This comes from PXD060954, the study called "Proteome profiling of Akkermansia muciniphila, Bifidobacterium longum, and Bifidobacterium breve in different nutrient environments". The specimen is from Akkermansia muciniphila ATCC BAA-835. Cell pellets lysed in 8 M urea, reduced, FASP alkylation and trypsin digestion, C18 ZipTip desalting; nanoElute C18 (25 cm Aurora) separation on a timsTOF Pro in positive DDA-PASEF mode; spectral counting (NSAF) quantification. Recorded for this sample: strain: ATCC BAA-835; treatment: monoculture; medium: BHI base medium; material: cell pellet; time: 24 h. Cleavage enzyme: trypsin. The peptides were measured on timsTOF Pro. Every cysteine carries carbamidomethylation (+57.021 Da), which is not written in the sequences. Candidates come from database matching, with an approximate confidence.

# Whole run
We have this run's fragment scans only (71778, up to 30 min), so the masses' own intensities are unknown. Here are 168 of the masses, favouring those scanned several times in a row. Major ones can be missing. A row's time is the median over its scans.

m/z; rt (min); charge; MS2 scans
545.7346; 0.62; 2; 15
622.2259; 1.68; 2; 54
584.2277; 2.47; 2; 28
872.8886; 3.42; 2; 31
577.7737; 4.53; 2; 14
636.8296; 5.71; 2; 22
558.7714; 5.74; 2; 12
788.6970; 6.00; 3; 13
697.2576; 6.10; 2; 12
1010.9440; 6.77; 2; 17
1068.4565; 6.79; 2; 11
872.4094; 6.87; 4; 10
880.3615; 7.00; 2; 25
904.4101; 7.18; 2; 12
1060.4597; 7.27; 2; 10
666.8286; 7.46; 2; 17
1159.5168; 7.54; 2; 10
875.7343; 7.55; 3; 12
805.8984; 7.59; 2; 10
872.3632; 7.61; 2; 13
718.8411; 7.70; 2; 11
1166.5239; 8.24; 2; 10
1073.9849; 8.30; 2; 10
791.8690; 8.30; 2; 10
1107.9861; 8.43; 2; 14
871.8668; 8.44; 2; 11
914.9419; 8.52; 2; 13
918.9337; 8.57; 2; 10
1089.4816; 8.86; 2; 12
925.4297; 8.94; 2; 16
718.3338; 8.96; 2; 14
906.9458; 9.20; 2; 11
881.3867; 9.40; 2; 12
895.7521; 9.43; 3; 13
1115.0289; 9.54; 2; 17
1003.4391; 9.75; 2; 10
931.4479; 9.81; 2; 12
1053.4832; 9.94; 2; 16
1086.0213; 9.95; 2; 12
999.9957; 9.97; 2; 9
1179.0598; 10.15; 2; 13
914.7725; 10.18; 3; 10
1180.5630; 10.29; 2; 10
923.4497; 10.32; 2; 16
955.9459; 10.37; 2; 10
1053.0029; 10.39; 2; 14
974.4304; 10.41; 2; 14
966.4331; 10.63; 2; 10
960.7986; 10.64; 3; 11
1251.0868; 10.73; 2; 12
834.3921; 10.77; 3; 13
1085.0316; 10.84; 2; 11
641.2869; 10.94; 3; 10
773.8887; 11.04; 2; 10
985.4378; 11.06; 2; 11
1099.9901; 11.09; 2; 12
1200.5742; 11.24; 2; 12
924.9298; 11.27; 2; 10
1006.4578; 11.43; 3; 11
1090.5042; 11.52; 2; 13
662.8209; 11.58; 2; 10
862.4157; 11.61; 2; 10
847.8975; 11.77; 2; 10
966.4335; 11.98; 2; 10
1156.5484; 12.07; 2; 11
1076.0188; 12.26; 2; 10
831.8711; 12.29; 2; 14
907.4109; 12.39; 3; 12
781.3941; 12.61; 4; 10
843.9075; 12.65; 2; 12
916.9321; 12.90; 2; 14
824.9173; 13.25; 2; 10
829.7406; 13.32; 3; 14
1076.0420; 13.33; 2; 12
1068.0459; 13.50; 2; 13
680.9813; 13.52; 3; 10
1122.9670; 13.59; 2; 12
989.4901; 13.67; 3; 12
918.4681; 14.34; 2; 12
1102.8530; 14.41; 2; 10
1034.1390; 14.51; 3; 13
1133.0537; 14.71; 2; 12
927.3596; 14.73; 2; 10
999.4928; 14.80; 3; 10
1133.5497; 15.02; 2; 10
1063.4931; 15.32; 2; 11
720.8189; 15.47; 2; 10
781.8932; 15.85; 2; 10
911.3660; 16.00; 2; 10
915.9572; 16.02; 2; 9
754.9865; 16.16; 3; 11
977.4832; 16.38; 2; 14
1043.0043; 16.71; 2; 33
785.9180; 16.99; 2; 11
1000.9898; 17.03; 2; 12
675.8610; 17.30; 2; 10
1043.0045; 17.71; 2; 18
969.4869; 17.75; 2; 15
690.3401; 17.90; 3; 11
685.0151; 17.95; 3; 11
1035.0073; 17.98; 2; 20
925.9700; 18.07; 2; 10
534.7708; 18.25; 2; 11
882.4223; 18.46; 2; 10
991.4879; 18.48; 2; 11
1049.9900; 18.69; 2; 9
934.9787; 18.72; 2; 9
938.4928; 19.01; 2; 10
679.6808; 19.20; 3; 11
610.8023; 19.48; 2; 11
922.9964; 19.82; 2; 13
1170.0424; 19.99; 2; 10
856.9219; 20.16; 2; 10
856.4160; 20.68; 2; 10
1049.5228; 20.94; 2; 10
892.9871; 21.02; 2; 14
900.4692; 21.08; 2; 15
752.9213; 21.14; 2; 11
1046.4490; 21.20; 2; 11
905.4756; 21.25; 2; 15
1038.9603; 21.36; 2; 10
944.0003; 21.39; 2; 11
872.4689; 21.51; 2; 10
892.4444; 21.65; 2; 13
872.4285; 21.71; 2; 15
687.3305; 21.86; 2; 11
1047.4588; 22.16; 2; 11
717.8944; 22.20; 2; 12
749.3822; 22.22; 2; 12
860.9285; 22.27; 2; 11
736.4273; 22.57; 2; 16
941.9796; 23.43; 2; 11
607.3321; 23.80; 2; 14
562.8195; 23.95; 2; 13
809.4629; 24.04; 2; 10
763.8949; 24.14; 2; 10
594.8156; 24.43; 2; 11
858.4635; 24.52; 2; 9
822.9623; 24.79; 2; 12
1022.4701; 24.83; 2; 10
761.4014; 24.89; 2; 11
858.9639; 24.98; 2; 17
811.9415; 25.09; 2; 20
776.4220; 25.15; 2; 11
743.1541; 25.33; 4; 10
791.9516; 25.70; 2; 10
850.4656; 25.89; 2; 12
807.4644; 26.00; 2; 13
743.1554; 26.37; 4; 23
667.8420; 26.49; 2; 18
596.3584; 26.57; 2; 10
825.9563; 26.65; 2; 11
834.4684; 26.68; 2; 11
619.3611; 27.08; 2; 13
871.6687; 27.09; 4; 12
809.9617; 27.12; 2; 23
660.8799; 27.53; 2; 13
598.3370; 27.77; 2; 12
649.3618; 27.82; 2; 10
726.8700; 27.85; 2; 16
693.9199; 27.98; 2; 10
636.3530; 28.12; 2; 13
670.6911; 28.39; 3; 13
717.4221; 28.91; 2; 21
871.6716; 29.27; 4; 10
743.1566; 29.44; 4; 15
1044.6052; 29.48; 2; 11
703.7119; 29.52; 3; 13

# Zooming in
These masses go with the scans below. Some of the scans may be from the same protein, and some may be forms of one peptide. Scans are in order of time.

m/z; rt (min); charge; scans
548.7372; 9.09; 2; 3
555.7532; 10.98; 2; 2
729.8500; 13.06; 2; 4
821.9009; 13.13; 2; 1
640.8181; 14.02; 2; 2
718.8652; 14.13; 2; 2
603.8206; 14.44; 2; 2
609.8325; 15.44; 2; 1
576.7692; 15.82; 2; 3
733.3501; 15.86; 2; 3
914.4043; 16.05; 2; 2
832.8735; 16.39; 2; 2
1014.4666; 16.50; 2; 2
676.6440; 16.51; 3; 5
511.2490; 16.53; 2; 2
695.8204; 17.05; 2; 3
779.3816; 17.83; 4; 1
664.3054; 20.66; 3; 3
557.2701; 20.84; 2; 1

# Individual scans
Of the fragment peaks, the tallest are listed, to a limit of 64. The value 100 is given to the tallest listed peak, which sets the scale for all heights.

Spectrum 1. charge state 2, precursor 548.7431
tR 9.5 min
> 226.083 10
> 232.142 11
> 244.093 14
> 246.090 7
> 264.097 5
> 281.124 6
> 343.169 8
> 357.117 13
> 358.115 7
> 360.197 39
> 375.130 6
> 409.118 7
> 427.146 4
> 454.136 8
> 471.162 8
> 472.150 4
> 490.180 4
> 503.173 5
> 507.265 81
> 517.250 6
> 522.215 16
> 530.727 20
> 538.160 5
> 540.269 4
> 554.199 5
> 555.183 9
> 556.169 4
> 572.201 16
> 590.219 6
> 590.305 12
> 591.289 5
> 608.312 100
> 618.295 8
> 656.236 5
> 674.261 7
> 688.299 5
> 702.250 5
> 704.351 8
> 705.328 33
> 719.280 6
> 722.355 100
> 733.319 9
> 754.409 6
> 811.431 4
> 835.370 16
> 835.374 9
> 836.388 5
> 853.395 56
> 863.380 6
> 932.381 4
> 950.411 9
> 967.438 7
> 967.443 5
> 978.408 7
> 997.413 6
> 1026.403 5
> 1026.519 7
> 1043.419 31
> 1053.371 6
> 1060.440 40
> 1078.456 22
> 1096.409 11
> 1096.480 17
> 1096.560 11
Peak assignments:
m/z 232.14: y2
m/z 360.20: y3
m/z 507.27: y4
m/z 608.31: y5
m/z 722.36: y6
m/z 853.40: y7
m/z 967.44: y8
m/z 244.09: b2
m/z 375.13: b3
m/z 590.22: b5
m/z 343.17: y3-NH3
m/z 590.31: y5-H2O
m/z 591.29: y5-NH3
m/z 704.35: y6-H2O
m/z 705.33: y6-NH3
m/z 835.37: y7-H2O
m/z 950.41: y8-NH3
m/z 226.08: b2-H2O
m/z 357.12: b3-H2O
m/z 471.16: b4-H2O
m/z 472.15: b4-NH3
m/z 719.28: b6-H2O
m/z 1096.48: prec
m/z 246.09: int NM
Top candidate: ENMNTFQGR 99%
Protein: Sulfatase (Amuc_1033, B2UQX4)

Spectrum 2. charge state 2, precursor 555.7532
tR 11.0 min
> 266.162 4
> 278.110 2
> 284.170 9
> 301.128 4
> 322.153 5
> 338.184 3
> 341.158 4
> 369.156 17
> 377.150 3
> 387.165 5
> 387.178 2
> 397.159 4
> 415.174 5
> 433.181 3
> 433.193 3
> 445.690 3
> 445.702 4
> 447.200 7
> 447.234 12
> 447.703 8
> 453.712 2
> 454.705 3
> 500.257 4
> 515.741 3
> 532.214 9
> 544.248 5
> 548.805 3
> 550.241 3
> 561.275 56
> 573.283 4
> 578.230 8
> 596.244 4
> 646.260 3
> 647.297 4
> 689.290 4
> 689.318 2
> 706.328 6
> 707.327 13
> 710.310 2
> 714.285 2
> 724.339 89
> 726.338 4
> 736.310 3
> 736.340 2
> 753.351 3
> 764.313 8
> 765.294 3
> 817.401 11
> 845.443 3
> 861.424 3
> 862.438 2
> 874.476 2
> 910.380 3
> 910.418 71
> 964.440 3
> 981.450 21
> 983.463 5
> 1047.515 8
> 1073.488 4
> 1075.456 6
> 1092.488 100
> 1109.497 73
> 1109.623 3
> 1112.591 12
Peak assignments:
m/z 284.17: y2
m/z 447.23: y3
m/z 561.28: y4
m/z 724.34: y5
m/z 910.42: y6
m/z 981.45: y7
m/z 387.17: b3
m/z 266.16: y2-H2O
m/z 544.25: y4-NH3
m/z 447.20: y6-NH3^2
m/z 369.16: b3-H2O
m/z 532.21: b4-H2O
m/z 646.26: b5-H2O
m/z 278.11: int YN
m/z 301.13: int YH
m/z 415.17: int NYH
m/z 578.23: int YNYH
m/z 447.70: y6-NH3^2 M+1
Top candidate: EAWYNYHK 99%
Protein: Sulfatase (Amuc_1033, B2UQX4)

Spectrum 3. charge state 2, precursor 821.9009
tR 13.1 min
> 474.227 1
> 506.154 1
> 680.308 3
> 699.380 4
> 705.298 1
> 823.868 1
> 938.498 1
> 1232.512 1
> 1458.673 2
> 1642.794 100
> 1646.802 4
Peak assignments:
m/z 474.23: y4
m/z 705.30: y6
m/z 680.31: y11^2
m/z 1458.67: y12
m/z 938.50: b8
m/z 1642.79: prec
Top candidate: LAVKPQWDCAPSRD 90%
Protein: Sulfatase (Amuc_1033, B2UQX4)

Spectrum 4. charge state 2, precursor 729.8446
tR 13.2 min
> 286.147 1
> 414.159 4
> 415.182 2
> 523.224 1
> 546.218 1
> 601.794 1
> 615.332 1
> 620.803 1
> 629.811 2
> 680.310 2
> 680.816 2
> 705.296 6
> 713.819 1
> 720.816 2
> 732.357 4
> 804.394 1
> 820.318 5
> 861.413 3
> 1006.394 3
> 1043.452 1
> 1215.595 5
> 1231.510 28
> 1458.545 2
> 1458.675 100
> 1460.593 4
Peak assignments:
m/z 705.30: y6
m/z 820.32: y7
m/z 1006.39: y8
m/z 1231.51: y10
m/z 680.31: y11^2
m/z 1458.68: prec
m/z 680.82: y11^2 M+1
Top candidate: VKPQWDCAPSRD 90%
Protein: Sulfatase (Amuc_1033, B2UQX4)

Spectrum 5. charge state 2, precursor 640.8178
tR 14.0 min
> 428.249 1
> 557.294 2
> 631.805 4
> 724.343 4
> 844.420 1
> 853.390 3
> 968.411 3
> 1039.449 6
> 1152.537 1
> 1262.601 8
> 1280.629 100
Peak assignments:
m/z 724.34: y6
m/z 853.39: y7
m/z 968.41: y8
m/z 1039.45: y9
m/z 1152.54: y10
m/z 428.25: b4
m/z 557.29: b5
m/z 844.42: b8
m/z 631.81: prec-H2O^2
m/z 1280.63: prec
Top candidate: KLADEGMVFDR 99%
Protein: Sulfatase (Amuc_1033, B2UQX4)

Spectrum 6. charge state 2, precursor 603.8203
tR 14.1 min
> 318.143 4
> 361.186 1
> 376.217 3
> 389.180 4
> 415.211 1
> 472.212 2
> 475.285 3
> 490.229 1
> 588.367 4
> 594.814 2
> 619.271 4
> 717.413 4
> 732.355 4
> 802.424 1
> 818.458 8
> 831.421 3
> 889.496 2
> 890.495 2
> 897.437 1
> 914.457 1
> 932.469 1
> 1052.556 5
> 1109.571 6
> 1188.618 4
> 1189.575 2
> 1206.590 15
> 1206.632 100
Peak assignments:
m/z 376.22: y3
m/z 475.29: y4
m/z 588.37: y5
m/z 717.41: y6
m/z 818.46: y7
m/z 889.50: y8
m/z 1052.56: y9
m/z 1109.57: y10
m/z 318.14: b3
m/z 389.18: b4
m/z 490.23: b5
m/z 619.27: b6
m/z 732.36: b7
m/z 831.42: b8
m/z 932.47: b9
m/z 472.21: b5-H2O
m/z 914.46: b9-H2O
m/z 361.19: a4
m/z 594.81: prec-H2O^2
m/z 1206.63: prec
m/z 890.50: y8 M+1
Top candidate: PGYATELVTQK 99%
Protein: Sulfatase (Amuc_1033, B2UQX4)

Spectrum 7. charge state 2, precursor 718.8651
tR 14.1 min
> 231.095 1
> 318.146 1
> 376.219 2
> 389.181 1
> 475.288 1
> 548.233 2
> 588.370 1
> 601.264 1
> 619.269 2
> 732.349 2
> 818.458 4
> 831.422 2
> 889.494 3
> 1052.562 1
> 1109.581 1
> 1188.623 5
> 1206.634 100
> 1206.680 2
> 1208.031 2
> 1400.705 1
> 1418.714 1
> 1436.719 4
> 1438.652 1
Relative to scan 6, the neutral mass is about 230.09 Da heavier. Shared peaks include scan 6's y3, y4, y5, y7, y8, y9 and y10. Shifted by that mass: scan 6's b3 to 548.23 (b5 here), b4 to 619.27 (b6 here).
Peak assignments:
m/z 376.22: y3
m/z 475.29: y4
m/z 588.37: y5
m/z 818.46: y7
m/z 889.49: y8
m/z 1052.56: y9
m/z 1109.58: y10
m/z 1206.63: y11
m/z 231.10: b2
m/z 548.23: b5
m/z 619.27: b6
m/z 1188.62: y11-H2O
m/z 601.26: b6-H2O
m/z 1436.72: prec
m/z 318.15: int PGY
m/z 389.18: int PGYA
Top candidate: TEPGYATELVTQK 99%
Protein: Sulfatase (Amuc_1033, B2UQX4)

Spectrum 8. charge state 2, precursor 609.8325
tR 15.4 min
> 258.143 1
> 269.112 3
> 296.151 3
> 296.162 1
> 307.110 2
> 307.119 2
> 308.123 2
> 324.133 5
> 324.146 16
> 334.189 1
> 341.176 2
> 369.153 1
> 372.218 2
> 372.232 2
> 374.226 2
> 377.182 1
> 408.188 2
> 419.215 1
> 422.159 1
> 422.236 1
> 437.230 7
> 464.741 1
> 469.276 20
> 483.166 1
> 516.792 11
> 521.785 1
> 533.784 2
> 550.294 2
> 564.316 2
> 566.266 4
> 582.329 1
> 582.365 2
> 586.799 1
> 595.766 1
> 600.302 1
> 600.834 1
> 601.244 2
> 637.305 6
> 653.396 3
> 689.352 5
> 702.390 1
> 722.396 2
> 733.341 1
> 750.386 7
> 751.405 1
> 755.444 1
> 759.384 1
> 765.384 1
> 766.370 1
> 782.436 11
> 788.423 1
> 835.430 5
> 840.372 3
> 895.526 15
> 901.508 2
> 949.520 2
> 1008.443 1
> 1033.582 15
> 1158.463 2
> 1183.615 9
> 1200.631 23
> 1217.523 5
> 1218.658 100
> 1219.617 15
Peak assignments:
m/z 372.22: y4
m/z 469.28: y5
m/z 582.37: y6
m/z 653.40: y7
m/z 782.44: y8
m/z 895.53: y9
m/z 516.79: y10^2
m/z 324.15: b2
m/z 437.23: b3
m/z 566.27: b4
m/z 637.31: b5
m/z 750.39: b6
m/z 258.14: y3-NH3
m/z 419.22: b3-H2O
m/z 296.15: a2
m/z 722.40: a6
m/z 600.83: prec-H2O^2
m/z 1218.66: prec
Top candidate: WHLEAIPPGAK 99%
Protein: Sulfatase (Amuc_1033, B2UQX4)

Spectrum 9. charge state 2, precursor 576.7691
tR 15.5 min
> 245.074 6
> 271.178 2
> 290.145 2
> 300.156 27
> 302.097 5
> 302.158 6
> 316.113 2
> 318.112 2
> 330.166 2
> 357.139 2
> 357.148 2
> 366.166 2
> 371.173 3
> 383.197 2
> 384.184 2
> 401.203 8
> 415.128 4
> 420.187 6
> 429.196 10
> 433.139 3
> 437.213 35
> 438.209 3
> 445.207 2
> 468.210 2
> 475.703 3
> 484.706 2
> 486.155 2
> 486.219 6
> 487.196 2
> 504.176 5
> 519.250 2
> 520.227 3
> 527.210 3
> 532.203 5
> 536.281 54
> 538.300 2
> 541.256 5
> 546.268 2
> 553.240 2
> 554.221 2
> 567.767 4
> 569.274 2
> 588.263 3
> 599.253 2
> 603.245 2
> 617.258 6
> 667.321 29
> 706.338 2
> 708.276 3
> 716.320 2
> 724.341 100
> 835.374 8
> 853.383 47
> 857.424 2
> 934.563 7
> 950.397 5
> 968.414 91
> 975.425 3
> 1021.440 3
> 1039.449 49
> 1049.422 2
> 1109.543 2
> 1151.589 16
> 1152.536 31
Relative to scan 5, this peptide measures about 128.10 Da lighter. Shared peaks include that scan's y6, y7, y8 and y9. Moved by the same mass: scan 5's b4 to 300.16 (b3 here), b5 to 429.20 (b4 here), b8 to 716.32 (b7 here).
Peak assignments:
m/z 290.15: y2
m/z 437.21: y3
m/z 536.28: y4
m/z 667.32: y5
m/z 724.34: y6
m/z 853.38: y7
m/z 968.41: y8
m/z 484.71: y8^2
m/z 1039.45: y9
m/z 520.23: y9^2
m/z 300.16: b3
m/z 429.20: b4
m/z 486.22: b5
m/z 617.26: b6
m/z 716.32: b7
m/z 420.19: y3-NH3
m/z 519.25: y4-NH3
m/z 706.34: y6-H2O
m/z 835.37: y7-H2O
m/z 950.40: y8-H2O
m/z 475.70: y8-H2O^2
m/z 1021.44: y9-H2O
m/z 468.21: b5-H2O
m/z 599.25: b6-H2O
m/z 401.20: a4
m/z 567.77: prec-H2O^2
m/z 1152.54: prec
m/z 245.07: int DE
m/z 302.10: int DEG
m/z 316.11: int ADE
m/z 318.11: int EGM
m/z 433.14: int DEGM
Top candidate: LADEGMVFDR 99%
Protein: Sulfatase (Amuc_1033, B2UQX4)

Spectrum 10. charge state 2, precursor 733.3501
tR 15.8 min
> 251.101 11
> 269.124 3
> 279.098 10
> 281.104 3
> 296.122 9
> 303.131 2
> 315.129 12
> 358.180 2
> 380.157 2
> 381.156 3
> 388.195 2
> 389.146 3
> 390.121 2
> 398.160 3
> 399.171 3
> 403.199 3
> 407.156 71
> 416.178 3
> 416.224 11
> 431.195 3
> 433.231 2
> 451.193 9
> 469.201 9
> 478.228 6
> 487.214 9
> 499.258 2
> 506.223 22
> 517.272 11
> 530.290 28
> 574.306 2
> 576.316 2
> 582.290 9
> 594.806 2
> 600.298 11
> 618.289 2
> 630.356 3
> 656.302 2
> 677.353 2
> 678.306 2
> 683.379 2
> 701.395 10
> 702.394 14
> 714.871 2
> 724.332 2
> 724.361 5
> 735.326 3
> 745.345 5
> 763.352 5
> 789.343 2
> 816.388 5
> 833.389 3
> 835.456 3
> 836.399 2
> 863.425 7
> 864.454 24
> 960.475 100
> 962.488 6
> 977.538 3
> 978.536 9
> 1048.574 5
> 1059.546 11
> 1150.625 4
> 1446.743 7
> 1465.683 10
Peak assignments:
m/z 530.29: y6
m/z 677.35: y7
m/z 863.43: y9
m/z 960.48: y10
m/z 1059.55: y11
m/z 279.10: b2
m/z 407.16: b3
m/z 506.22: b4
m/z 789.34: b7
m/z 389.15: b3-H2O
m/z 251.10: a2
m/z 478.23: a4
m/z 431.20: int PEGF
Top candidate: DYQVPEGFPGATGK 90%
Protein: Sulfatase (Amuc_1033, B2UQX4)
Looks chimeric with: EGQTAIYALTGPSR/2 at m/z 732.38, with b3 315.13, b4 416.18, y4 416.22, b5 487.21, y5 517.27, b6 600.30, y6 630.36, y7 701.40, y8 864.45, y9 977.54, y10 1048.57

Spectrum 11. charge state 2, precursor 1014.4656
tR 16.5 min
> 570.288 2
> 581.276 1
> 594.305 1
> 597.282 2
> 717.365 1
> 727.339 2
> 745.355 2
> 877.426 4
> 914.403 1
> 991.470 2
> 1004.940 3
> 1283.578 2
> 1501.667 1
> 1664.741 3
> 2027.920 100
Peak assignments:
m/z 594.31: y5
m/z 877.43: y8
m/z 991.47: y9
m/z 1283.58: y11
m/z 1501.67: y13
m/z 1664.74: y14
m/z 914.40: y15^2
m/z 745.36: b6
m/z 727.34: b6-H2O
m/z 2027.92: prec
Top candidate: SLYYAFYENPGEHNAPR 90%
Protein: Sulfatase (Amuc_1033, B2UQX4)

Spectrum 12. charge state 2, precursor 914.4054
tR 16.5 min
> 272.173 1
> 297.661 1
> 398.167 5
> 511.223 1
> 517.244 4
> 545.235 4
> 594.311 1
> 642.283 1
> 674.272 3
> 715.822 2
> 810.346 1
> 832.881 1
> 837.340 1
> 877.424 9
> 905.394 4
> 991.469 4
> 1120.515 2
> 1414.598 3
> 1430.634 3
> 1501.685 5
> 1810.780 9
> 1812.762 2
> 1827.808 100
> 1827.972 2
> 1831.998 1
Compared with scan 11, the neutral mass is about 200.12 Da lighter. Recurring here: scan 11's y5, y8, y9 and y13. Shifted by that mass: scan 11's b6 to 545.24 (b4 here).
Peak assignments:
m/z 272.17: y2
m/z 594.31: y5
m/z 877.42: y8
m/z 991.47: y9
m/z 1120.52: y10
m/z 642.28: y11^2
m/z 1430.63: y12
m/z 715.82: y12^2
m/z 1501.69: y13
m/z 832.88: y14^2
m/z 398.17: b3
m/z 545.24: b4
m/z 837.34: b6
m/z 517.24: a4
m/z 905.39: prec-H2O^2
m/z 1827.81: prec
Top candidate: YYAFYENPGEHNAPR 99%
Protein: Sulfatase (Amuc_1033, B2UQX4)

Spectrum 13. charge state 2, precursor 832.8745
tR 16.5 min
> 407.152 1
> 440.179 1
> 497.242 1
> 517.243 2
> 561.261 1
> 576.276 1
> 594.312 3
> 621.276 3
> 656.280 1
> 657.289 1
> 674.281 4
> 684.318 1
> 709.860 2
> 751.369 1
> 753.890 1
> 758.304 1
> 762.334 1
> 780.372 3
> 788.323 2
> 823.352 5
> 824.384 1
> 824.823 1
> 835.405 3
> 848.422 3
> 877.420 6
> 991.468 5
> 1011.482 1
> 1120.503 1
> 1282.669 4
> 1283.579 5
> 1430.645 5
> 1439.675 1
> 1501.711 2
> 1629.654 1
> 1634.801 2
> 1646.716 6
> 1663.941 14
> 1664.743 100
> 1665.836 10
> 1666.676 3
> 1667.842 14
Compared with scan 12, the neutral mass is about 163.06 Da lighter. Recurring here: that scan's y5, y8, y9, y10 and y12. Moved by the same mass: scan 12's b6 to 674.28 (b5 here).
Peak assignments:
m/z 594.31: y5
m/z 780.37: y7
m/z 877.42: y8
m/z 991.47: y9
m/z 1120.50: y10
m/z 1283.58: y11
m/z 1430.65: y12
m/z 674.28: b5
m/z 788.32: b6
m/z 656.28: b5-H2O
m/z 1664.74: prec
Top candidate: YAFYENPGEHNAPR 99%
Protein: Sulfatase (Amuc_1033, B2UQX4)

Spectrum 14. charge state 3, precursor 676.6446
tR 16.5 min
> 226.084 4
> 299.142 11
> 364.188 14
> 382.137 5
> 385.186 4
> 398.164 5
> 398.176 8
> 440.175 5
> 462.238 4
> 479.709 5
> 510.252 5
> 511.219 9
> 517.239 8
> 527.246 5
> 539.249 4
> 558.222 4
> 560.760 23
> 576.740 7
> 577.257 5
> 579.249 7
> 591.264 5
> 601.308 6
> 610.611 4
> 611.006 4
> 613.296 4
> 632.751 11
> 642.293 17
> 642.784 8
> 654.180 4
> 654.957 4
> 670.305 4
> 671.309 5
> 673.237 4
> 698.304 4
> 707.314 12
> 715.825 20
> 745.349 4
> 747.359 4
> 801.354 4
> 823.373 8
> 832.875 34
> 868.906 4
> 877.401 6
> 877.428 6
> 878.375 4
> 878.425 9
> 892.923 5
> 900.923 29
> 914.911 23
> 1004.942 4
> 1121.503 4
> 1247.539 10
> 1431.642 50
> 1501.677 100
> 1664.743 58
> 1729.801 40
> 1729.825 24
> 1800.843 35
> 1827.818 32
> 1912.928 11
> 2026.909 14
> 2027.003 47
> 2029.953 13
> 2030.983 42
Same neutral mass as scan 11, in a different charge state and at about the same time. The peaks in common include scan 11's b6, y8, y13 and y14.
Peak assignments:
m/z 877.43: y8
m/z 560.76: y10^2
m/z 642.29: y11^2
m/z 715.83: y12^2
m/z 1501.68: y13
m/z 1664.74: y14
m/z 832.88: y14^2
m/z 1827.82: y15
m/z 364.19: b3
m/z 527.25: b4
m/z 745.35: b6
m/z 707.31: y12-NH3^2
m/z 398.16: int ENPG
m/z 511.22: int AFYE
Top candidate: SLYYAFYENPGEHNAPR 90%
Protein: Sulfatase (Amuc_1033, B2UQX4)

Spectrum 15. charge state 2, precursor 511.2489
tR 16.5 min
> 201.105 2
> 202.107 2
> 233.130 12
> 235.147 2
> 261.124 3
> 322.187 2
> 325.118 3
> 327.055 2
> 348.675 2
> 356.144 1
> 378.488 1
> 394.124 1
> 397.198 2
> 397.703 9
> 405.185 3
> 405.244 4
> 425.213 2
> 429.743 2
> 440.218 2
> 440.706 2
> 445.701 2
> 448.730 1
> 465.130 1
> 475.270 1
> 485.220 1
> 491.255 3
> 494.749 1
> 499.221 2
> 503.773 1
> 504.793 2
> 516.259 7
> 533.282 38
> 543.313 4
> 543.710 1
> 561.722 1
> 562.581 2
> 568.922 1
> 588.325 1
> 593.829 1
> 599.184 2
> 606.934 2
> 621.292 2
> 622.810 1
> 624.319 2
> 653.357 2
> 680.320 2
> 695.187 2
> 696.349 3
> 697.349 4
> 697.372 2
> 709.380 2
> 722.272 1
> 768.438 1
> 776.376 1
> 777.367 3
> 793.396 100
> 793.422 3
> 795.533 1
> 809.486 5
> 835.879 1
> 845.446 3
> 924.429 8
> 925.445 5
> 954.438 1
Peak assignments:
m/z 322.19: y2
m/z 533.28: y4
m/z 696.35: y5
m/z 348.68: y5^2
m/z 793.40: y6
m/z 397.20: y6^2
m/z 924.43: y7
m/z 516.26: y4-NH3
m/z 776.38: y6-NH3
m/z 201.11: a2
m/z 261.12: int PY
Top candidate: PMPYPNFR 98%
Protein: Sulfatase (Amuc_1033, B2UQX4)

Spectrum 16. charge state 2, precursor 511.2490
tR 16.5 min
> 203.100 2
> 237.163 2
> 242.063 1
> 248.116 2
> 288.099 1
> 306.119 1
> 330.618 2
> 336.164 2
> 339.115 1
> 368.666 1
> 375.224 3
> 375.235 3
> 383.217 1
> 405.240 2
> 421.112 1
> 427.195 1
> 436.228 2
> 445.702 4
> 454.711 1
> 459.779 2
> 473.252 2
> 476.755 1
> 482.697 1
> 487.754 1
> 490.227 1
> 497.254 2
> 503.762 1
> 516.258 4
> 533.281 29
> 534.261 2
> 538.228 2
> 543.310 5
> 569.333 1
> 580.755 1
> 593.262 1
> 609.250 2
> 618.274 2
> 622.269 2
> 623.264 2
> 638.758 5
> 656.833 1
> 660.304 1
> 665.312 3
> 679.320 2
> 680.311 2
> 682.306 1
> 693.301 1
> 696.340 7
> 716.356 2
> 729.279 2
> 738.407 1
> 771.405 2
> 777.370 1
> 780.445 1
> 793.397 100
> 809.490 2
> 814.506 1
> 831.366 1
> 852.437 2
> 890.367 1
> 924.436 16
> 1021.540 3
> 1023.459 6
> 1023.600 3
Same precursor as scan 15 and at about the same time. Shared peaks include that scan's y4, y5, y6 and y7.
Peak assignments:
m/z 436.23: y3
m/z 533.28: y4
m/z 696.34: y5
m/z 793.40: y6
m/z 924.44: y7
m/z 516.26: y4-NH3
m/z 679.32: y5-NH3
Top candidate: PMPYPNFR 99%
Protein: Sulfatase (Amuc_1033, B2UQX4)

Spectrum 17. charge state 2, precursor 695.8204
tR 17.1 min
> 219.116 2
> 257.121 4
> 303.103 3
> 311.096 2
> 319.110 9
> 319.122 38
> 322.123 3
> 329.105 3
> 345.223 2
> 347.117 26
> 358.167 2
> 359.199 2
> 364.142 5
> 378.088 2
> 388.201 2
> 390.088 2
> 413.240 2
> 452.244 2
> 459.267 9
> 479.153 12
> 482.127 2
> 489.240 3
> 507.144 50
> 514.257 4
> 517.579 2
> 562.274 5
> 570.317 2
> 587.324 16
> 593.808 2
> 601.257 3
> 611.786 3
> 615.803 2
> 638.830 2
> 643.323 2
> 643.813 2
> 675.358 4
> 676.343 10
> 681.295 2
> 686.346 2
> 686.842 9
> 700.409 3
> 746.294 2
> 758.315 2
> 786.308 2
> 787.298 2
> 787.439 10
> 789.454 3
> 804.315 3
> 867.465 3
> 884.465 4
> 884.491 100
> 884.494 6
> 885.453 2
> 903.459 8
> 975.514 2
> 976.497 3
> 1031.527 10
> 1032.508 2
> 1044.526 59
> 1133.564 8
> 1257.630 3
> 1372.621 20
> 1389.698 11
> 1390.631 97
Peak assignments:
m/z 345.22: y3
m/z 459.27: y4
m/z 587.32: y5
m/z 700.41: y6
m/z 787.44: y7
m/z 884.49: y8
m/z 1044.53: y9
m/z 615.80: y10^2
m/z 347.12: b2
m/z 507.14: b3
m/z 804.32: b6
m/z 867.47: y8-NH3
m/z 514.26: y9-NH3^2
m/z 329.11: b2-H2O
m/z 786.31: b6-H2O
m/z 319.12: a2
m/z 479.15: a3
m/z 1390.63: prec
Top candidate: CWCPSIQNLGR 99%
Protein: Sulfatase (Amuc_1033, B2UQX4)
Looks chimeric with: NAATGADILWNSR/2 at m/z 694.85, with y4 562.27, b7 601.26, y5 675.36, y9 1031.53

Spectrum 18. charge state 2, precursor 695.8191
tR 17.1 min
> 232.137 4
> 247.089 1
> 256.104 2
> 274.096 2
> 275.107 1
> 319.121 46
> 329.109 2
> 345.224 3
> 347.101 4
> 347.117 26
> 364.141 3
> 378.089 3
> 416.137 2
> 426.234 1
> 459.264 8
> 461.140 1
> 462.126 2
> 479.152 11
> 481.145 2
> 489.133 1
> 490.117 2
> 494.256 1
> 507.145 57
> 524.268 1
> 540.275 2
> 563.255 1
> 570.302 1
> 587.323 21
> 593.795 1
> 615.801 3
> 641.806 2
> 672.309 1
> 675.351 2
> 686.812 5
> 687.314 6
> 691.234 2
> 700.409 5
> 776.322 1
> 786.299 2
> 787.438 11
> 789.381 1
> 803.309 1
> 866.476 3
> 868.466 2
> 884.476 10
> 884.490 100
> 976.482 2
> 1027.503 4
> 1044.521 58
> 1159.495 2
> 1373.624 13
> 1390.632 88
Same precursor as scan 17 and at about the same time. Recurring here: scan 17's y3, y4, y5, y6, y7, y8, y9 and y10^2.
Peak assignments:
m/z 232.14: y2
m/z 345.22: y3
m/z 459.26: y4
m/z 587.32: y5
m/z 700.41: y6
m/z 787.44: y7
m/z 884.49: y8
m/z 1044.52: y9
m/z 615.80: y10^2
m/z 347.12: b2
m/z 507.15: b3
m/z 691.23: b5
m/z 1159.50: b9
m/z 570.30: y5-NH3
m/z 866.48: y8-H2O
m/z 1027.50: y9-NH3
m/z 329.11: b2-H2O
m/z 489.13: b3-H2O
m/z 786.30: b6-H2O
m/z 319.12: a2
m/z 479.15: a3
m/z 686.81: prec-H2O^2
m/z 687.31: prec-NH3^2
m/z 1390.63: prec
m/z 426.23: int PSIQ
m/z 540.28: int PSIQN
Top candidate: CWCPSIQNLGR 99%
Protein: Sulfatase (Amuc_1033, B2UQX4)

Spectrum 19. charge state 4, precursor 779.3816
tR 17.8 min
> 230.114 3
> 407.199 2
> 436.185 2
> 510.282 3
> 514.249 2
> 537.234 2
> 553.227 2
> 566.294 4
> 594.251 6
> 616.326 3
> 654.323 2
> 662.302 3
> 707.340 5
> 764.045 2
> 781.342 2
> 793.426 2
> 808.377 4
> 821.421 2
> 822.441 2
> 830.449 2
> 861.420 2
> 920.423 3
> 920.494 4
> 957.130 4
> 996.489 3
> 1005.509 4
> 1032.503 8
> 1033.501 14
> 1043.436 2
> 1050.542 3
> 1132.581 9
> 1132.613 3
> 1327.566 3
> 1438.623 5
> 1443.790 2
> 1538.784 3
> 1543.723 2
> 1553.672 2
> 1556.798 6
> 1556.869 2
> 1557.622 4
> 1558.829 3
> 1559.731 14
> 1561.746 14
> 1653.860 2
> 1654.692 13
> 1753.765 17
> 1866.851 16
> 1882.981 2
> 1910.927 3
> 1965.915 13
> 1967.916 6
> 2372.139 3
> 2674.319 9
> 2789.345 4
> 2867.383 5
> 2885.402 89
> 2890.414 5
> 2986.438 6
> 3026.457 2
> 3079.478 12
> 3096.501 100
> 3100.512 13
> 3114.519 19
Peak assignments:
m/z 436.19: y3
m/z 537.23: y4
m/z 594.25: y5
m/z 707.34: y6
m/z 808.38: y7
m/z 662.30: y11^2
m/z 1438.62: y12
m/z 1553.67: y13
m/z 1654.69: y14
m/z 1753.77: y15
m/z 1866.85: y16
m/z 1965.92: y17
m/z 2885.40: y25
m/z 2986.44: y26
m/z 230.11: b2
m/z 1050.54: b9
m/z 2372.14: y21-NH3
m/z 2867.38: y25-H2O
m/z 553.23: b5-NH3
m/z 920.42: b8-NH3
m/z 1032.50: b9-H2O
m/z 1033.50: b9-NH3
m/z 1132.58: b10-NH3
m/z 566.29: b10-H2O^2
m/z 616.33: b11-NH3^2
m/z 1443.79: b13-NH3
m/z 830.45: b15-NH3^2
m/z 3114.52: prec
Top candidate: QTPDQRPNIVVIVTDDHSYQTLGTCEK 99%
Protein: Sulfatase (Amuc_1033, B2UQX4)

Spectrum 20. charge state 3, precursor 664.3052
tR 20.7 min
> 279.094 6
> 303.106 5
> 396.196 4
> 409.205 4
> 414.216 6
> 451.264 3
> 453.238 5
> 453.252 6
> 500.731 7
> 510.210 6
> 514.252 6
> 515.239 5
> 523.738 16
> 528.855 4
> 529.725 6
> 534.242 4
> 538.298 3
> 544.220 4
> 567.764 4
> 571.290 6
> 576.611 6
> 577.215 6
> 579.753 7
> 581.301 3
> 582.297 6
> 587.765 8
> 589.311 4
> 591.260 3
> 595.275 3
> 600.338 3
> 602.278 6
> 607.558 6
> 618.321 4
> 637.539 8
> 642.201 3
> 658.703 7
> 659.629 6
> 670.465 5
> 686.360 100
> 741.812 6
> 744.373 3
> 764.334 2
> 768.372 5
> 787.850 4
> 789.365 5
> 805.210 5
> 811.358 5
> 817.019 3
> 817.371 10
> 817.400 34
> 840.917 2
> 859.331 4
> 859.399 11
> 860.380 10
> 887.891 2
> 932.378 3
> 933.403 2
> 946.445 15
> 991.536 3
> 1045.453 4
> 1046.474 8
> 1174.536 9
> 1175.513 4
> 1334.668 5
Peak assignments:
m/z 589.31: y4
m/z 686.36: y5
m/z 817.40: y6
m/z 409.21: y6^2
m/z 946.45: y7
m/z 453.25: b4
m/z 581.30: b5
m/z 744.37: b6
m/z 859.40: b7
m/z 1045.45: b8
m/z 1174.54: b9
m/z 587.77: b9^2
m/z 571.29: y4-H2O
m/z 811.36: y12-H2O^2
m/z 544.22: int WEMP
Top candidate: TLHTQYDWEMPEWVR 99%
Protein: Sulfatase (Amuc_1033, B2UQX4)

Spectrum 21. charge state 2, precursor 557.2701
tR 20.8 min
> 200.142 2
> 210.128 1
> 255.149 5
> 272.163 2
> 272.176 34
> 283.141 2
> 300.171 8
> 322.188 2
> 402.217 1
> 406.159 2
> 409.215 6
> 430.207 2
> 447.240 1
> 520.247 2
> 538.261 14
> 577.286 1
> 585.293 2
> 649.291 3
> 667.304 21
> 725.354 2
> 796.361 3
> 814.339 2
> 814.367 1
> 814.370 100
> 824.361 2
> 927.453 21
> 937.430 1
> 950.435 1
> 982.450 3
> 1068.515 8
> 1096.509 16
Peak assignments:
m/z 322.19: y2
m/z 409.22: y3
m/z 538.26: y4
m/z 667.30: y5
m/z 814.37: y6
m/z 927.45: y7
m/z 300.17: b2
m/z 447.24: b3
m/z 520.25: y4-H2O
m/z 649.29: y5-H2O
m/z 796.36: y6-H2O
m/z 272.18: a2
m/z 406.16: int FEE
Top candidate: WIFEESFR 99%
Protein: Sulfatase (Amuc_1033, B2UQX4)

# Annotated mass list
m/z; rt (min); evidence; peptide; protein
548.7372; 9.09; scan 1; ENMNTFQGR; Sulfatase (B2UQX4)
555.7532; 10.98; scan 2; EAWYNYHK; Sulfatase (B2UQX4)
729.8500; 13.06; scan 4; VKPQWDCAPSRD; Sulfatase (B2UQX4)
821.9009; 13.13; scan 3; LAVKPQWDCAPSRD; Sulfatase (B2UQX4)
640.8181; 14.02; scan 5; KLADEGMVFDR; Sulfatase (B2UQX4)
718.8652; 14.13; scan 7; TEPGYATELVTQK; Sulfatase (B2UQX4)
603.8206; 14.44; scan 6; PGYATELVTQK; Sulfatase (B2UQX4)
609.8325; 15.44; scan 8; WHLEAIPPGAK; Sulfatase (B2UQX4)
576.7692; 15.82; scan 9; LADEGMVFDR; Sulfatase (B2UQX4)
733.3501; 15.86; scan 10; DYQVPEGFPGATGK; Sulfatase (B2UQX4)
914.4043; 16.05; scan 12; YYAFYENPGEHNAPR; Sulfatase (B2UQX4)
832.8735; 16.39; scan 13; YAFYENPGEHNAPR; Sulfatase (B2UQX4)
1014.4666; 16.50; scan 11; SLYYAFYENPGEHNAPR; Sulfatase (B2UQX4)
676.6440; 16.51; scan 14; SLYYAFYENPGEHNAPR; Sulfatase (B2UQX4)
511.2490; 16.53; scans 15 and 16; PMPYPNFR; Sulfatase (B2UQX4)
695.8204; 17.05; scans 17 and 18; CWCPSIQNLGR; Sulfatase (B2UQX4)
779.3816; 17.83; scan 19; QTPDQRPNIVVIVTDDHSYQTLGTCEK; Sulfatase (B2UQX4)
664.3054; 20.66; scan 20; TLHTQYDWEMPEWVR; Sulfatase (B2UQX4)
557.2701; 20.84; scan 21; WIFEESFR; Sulfatase (B2UQX4)

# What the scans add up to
- Scans 1, 2, 3, 4, 5, 6, 7, 8, 9, 10, 11, 12, 13, 14, 15, 16, 17, 18, 19, 20 and 21: 18 peptides of Sulfatase (Amuc_1033, B2UQX4). These scans cover residues 26-52, 55-73, 132-142, 185-197, 223-233, 297-311, 318-325, 407-414, 454-462, 480-496 and 554-581 of its 581 residues.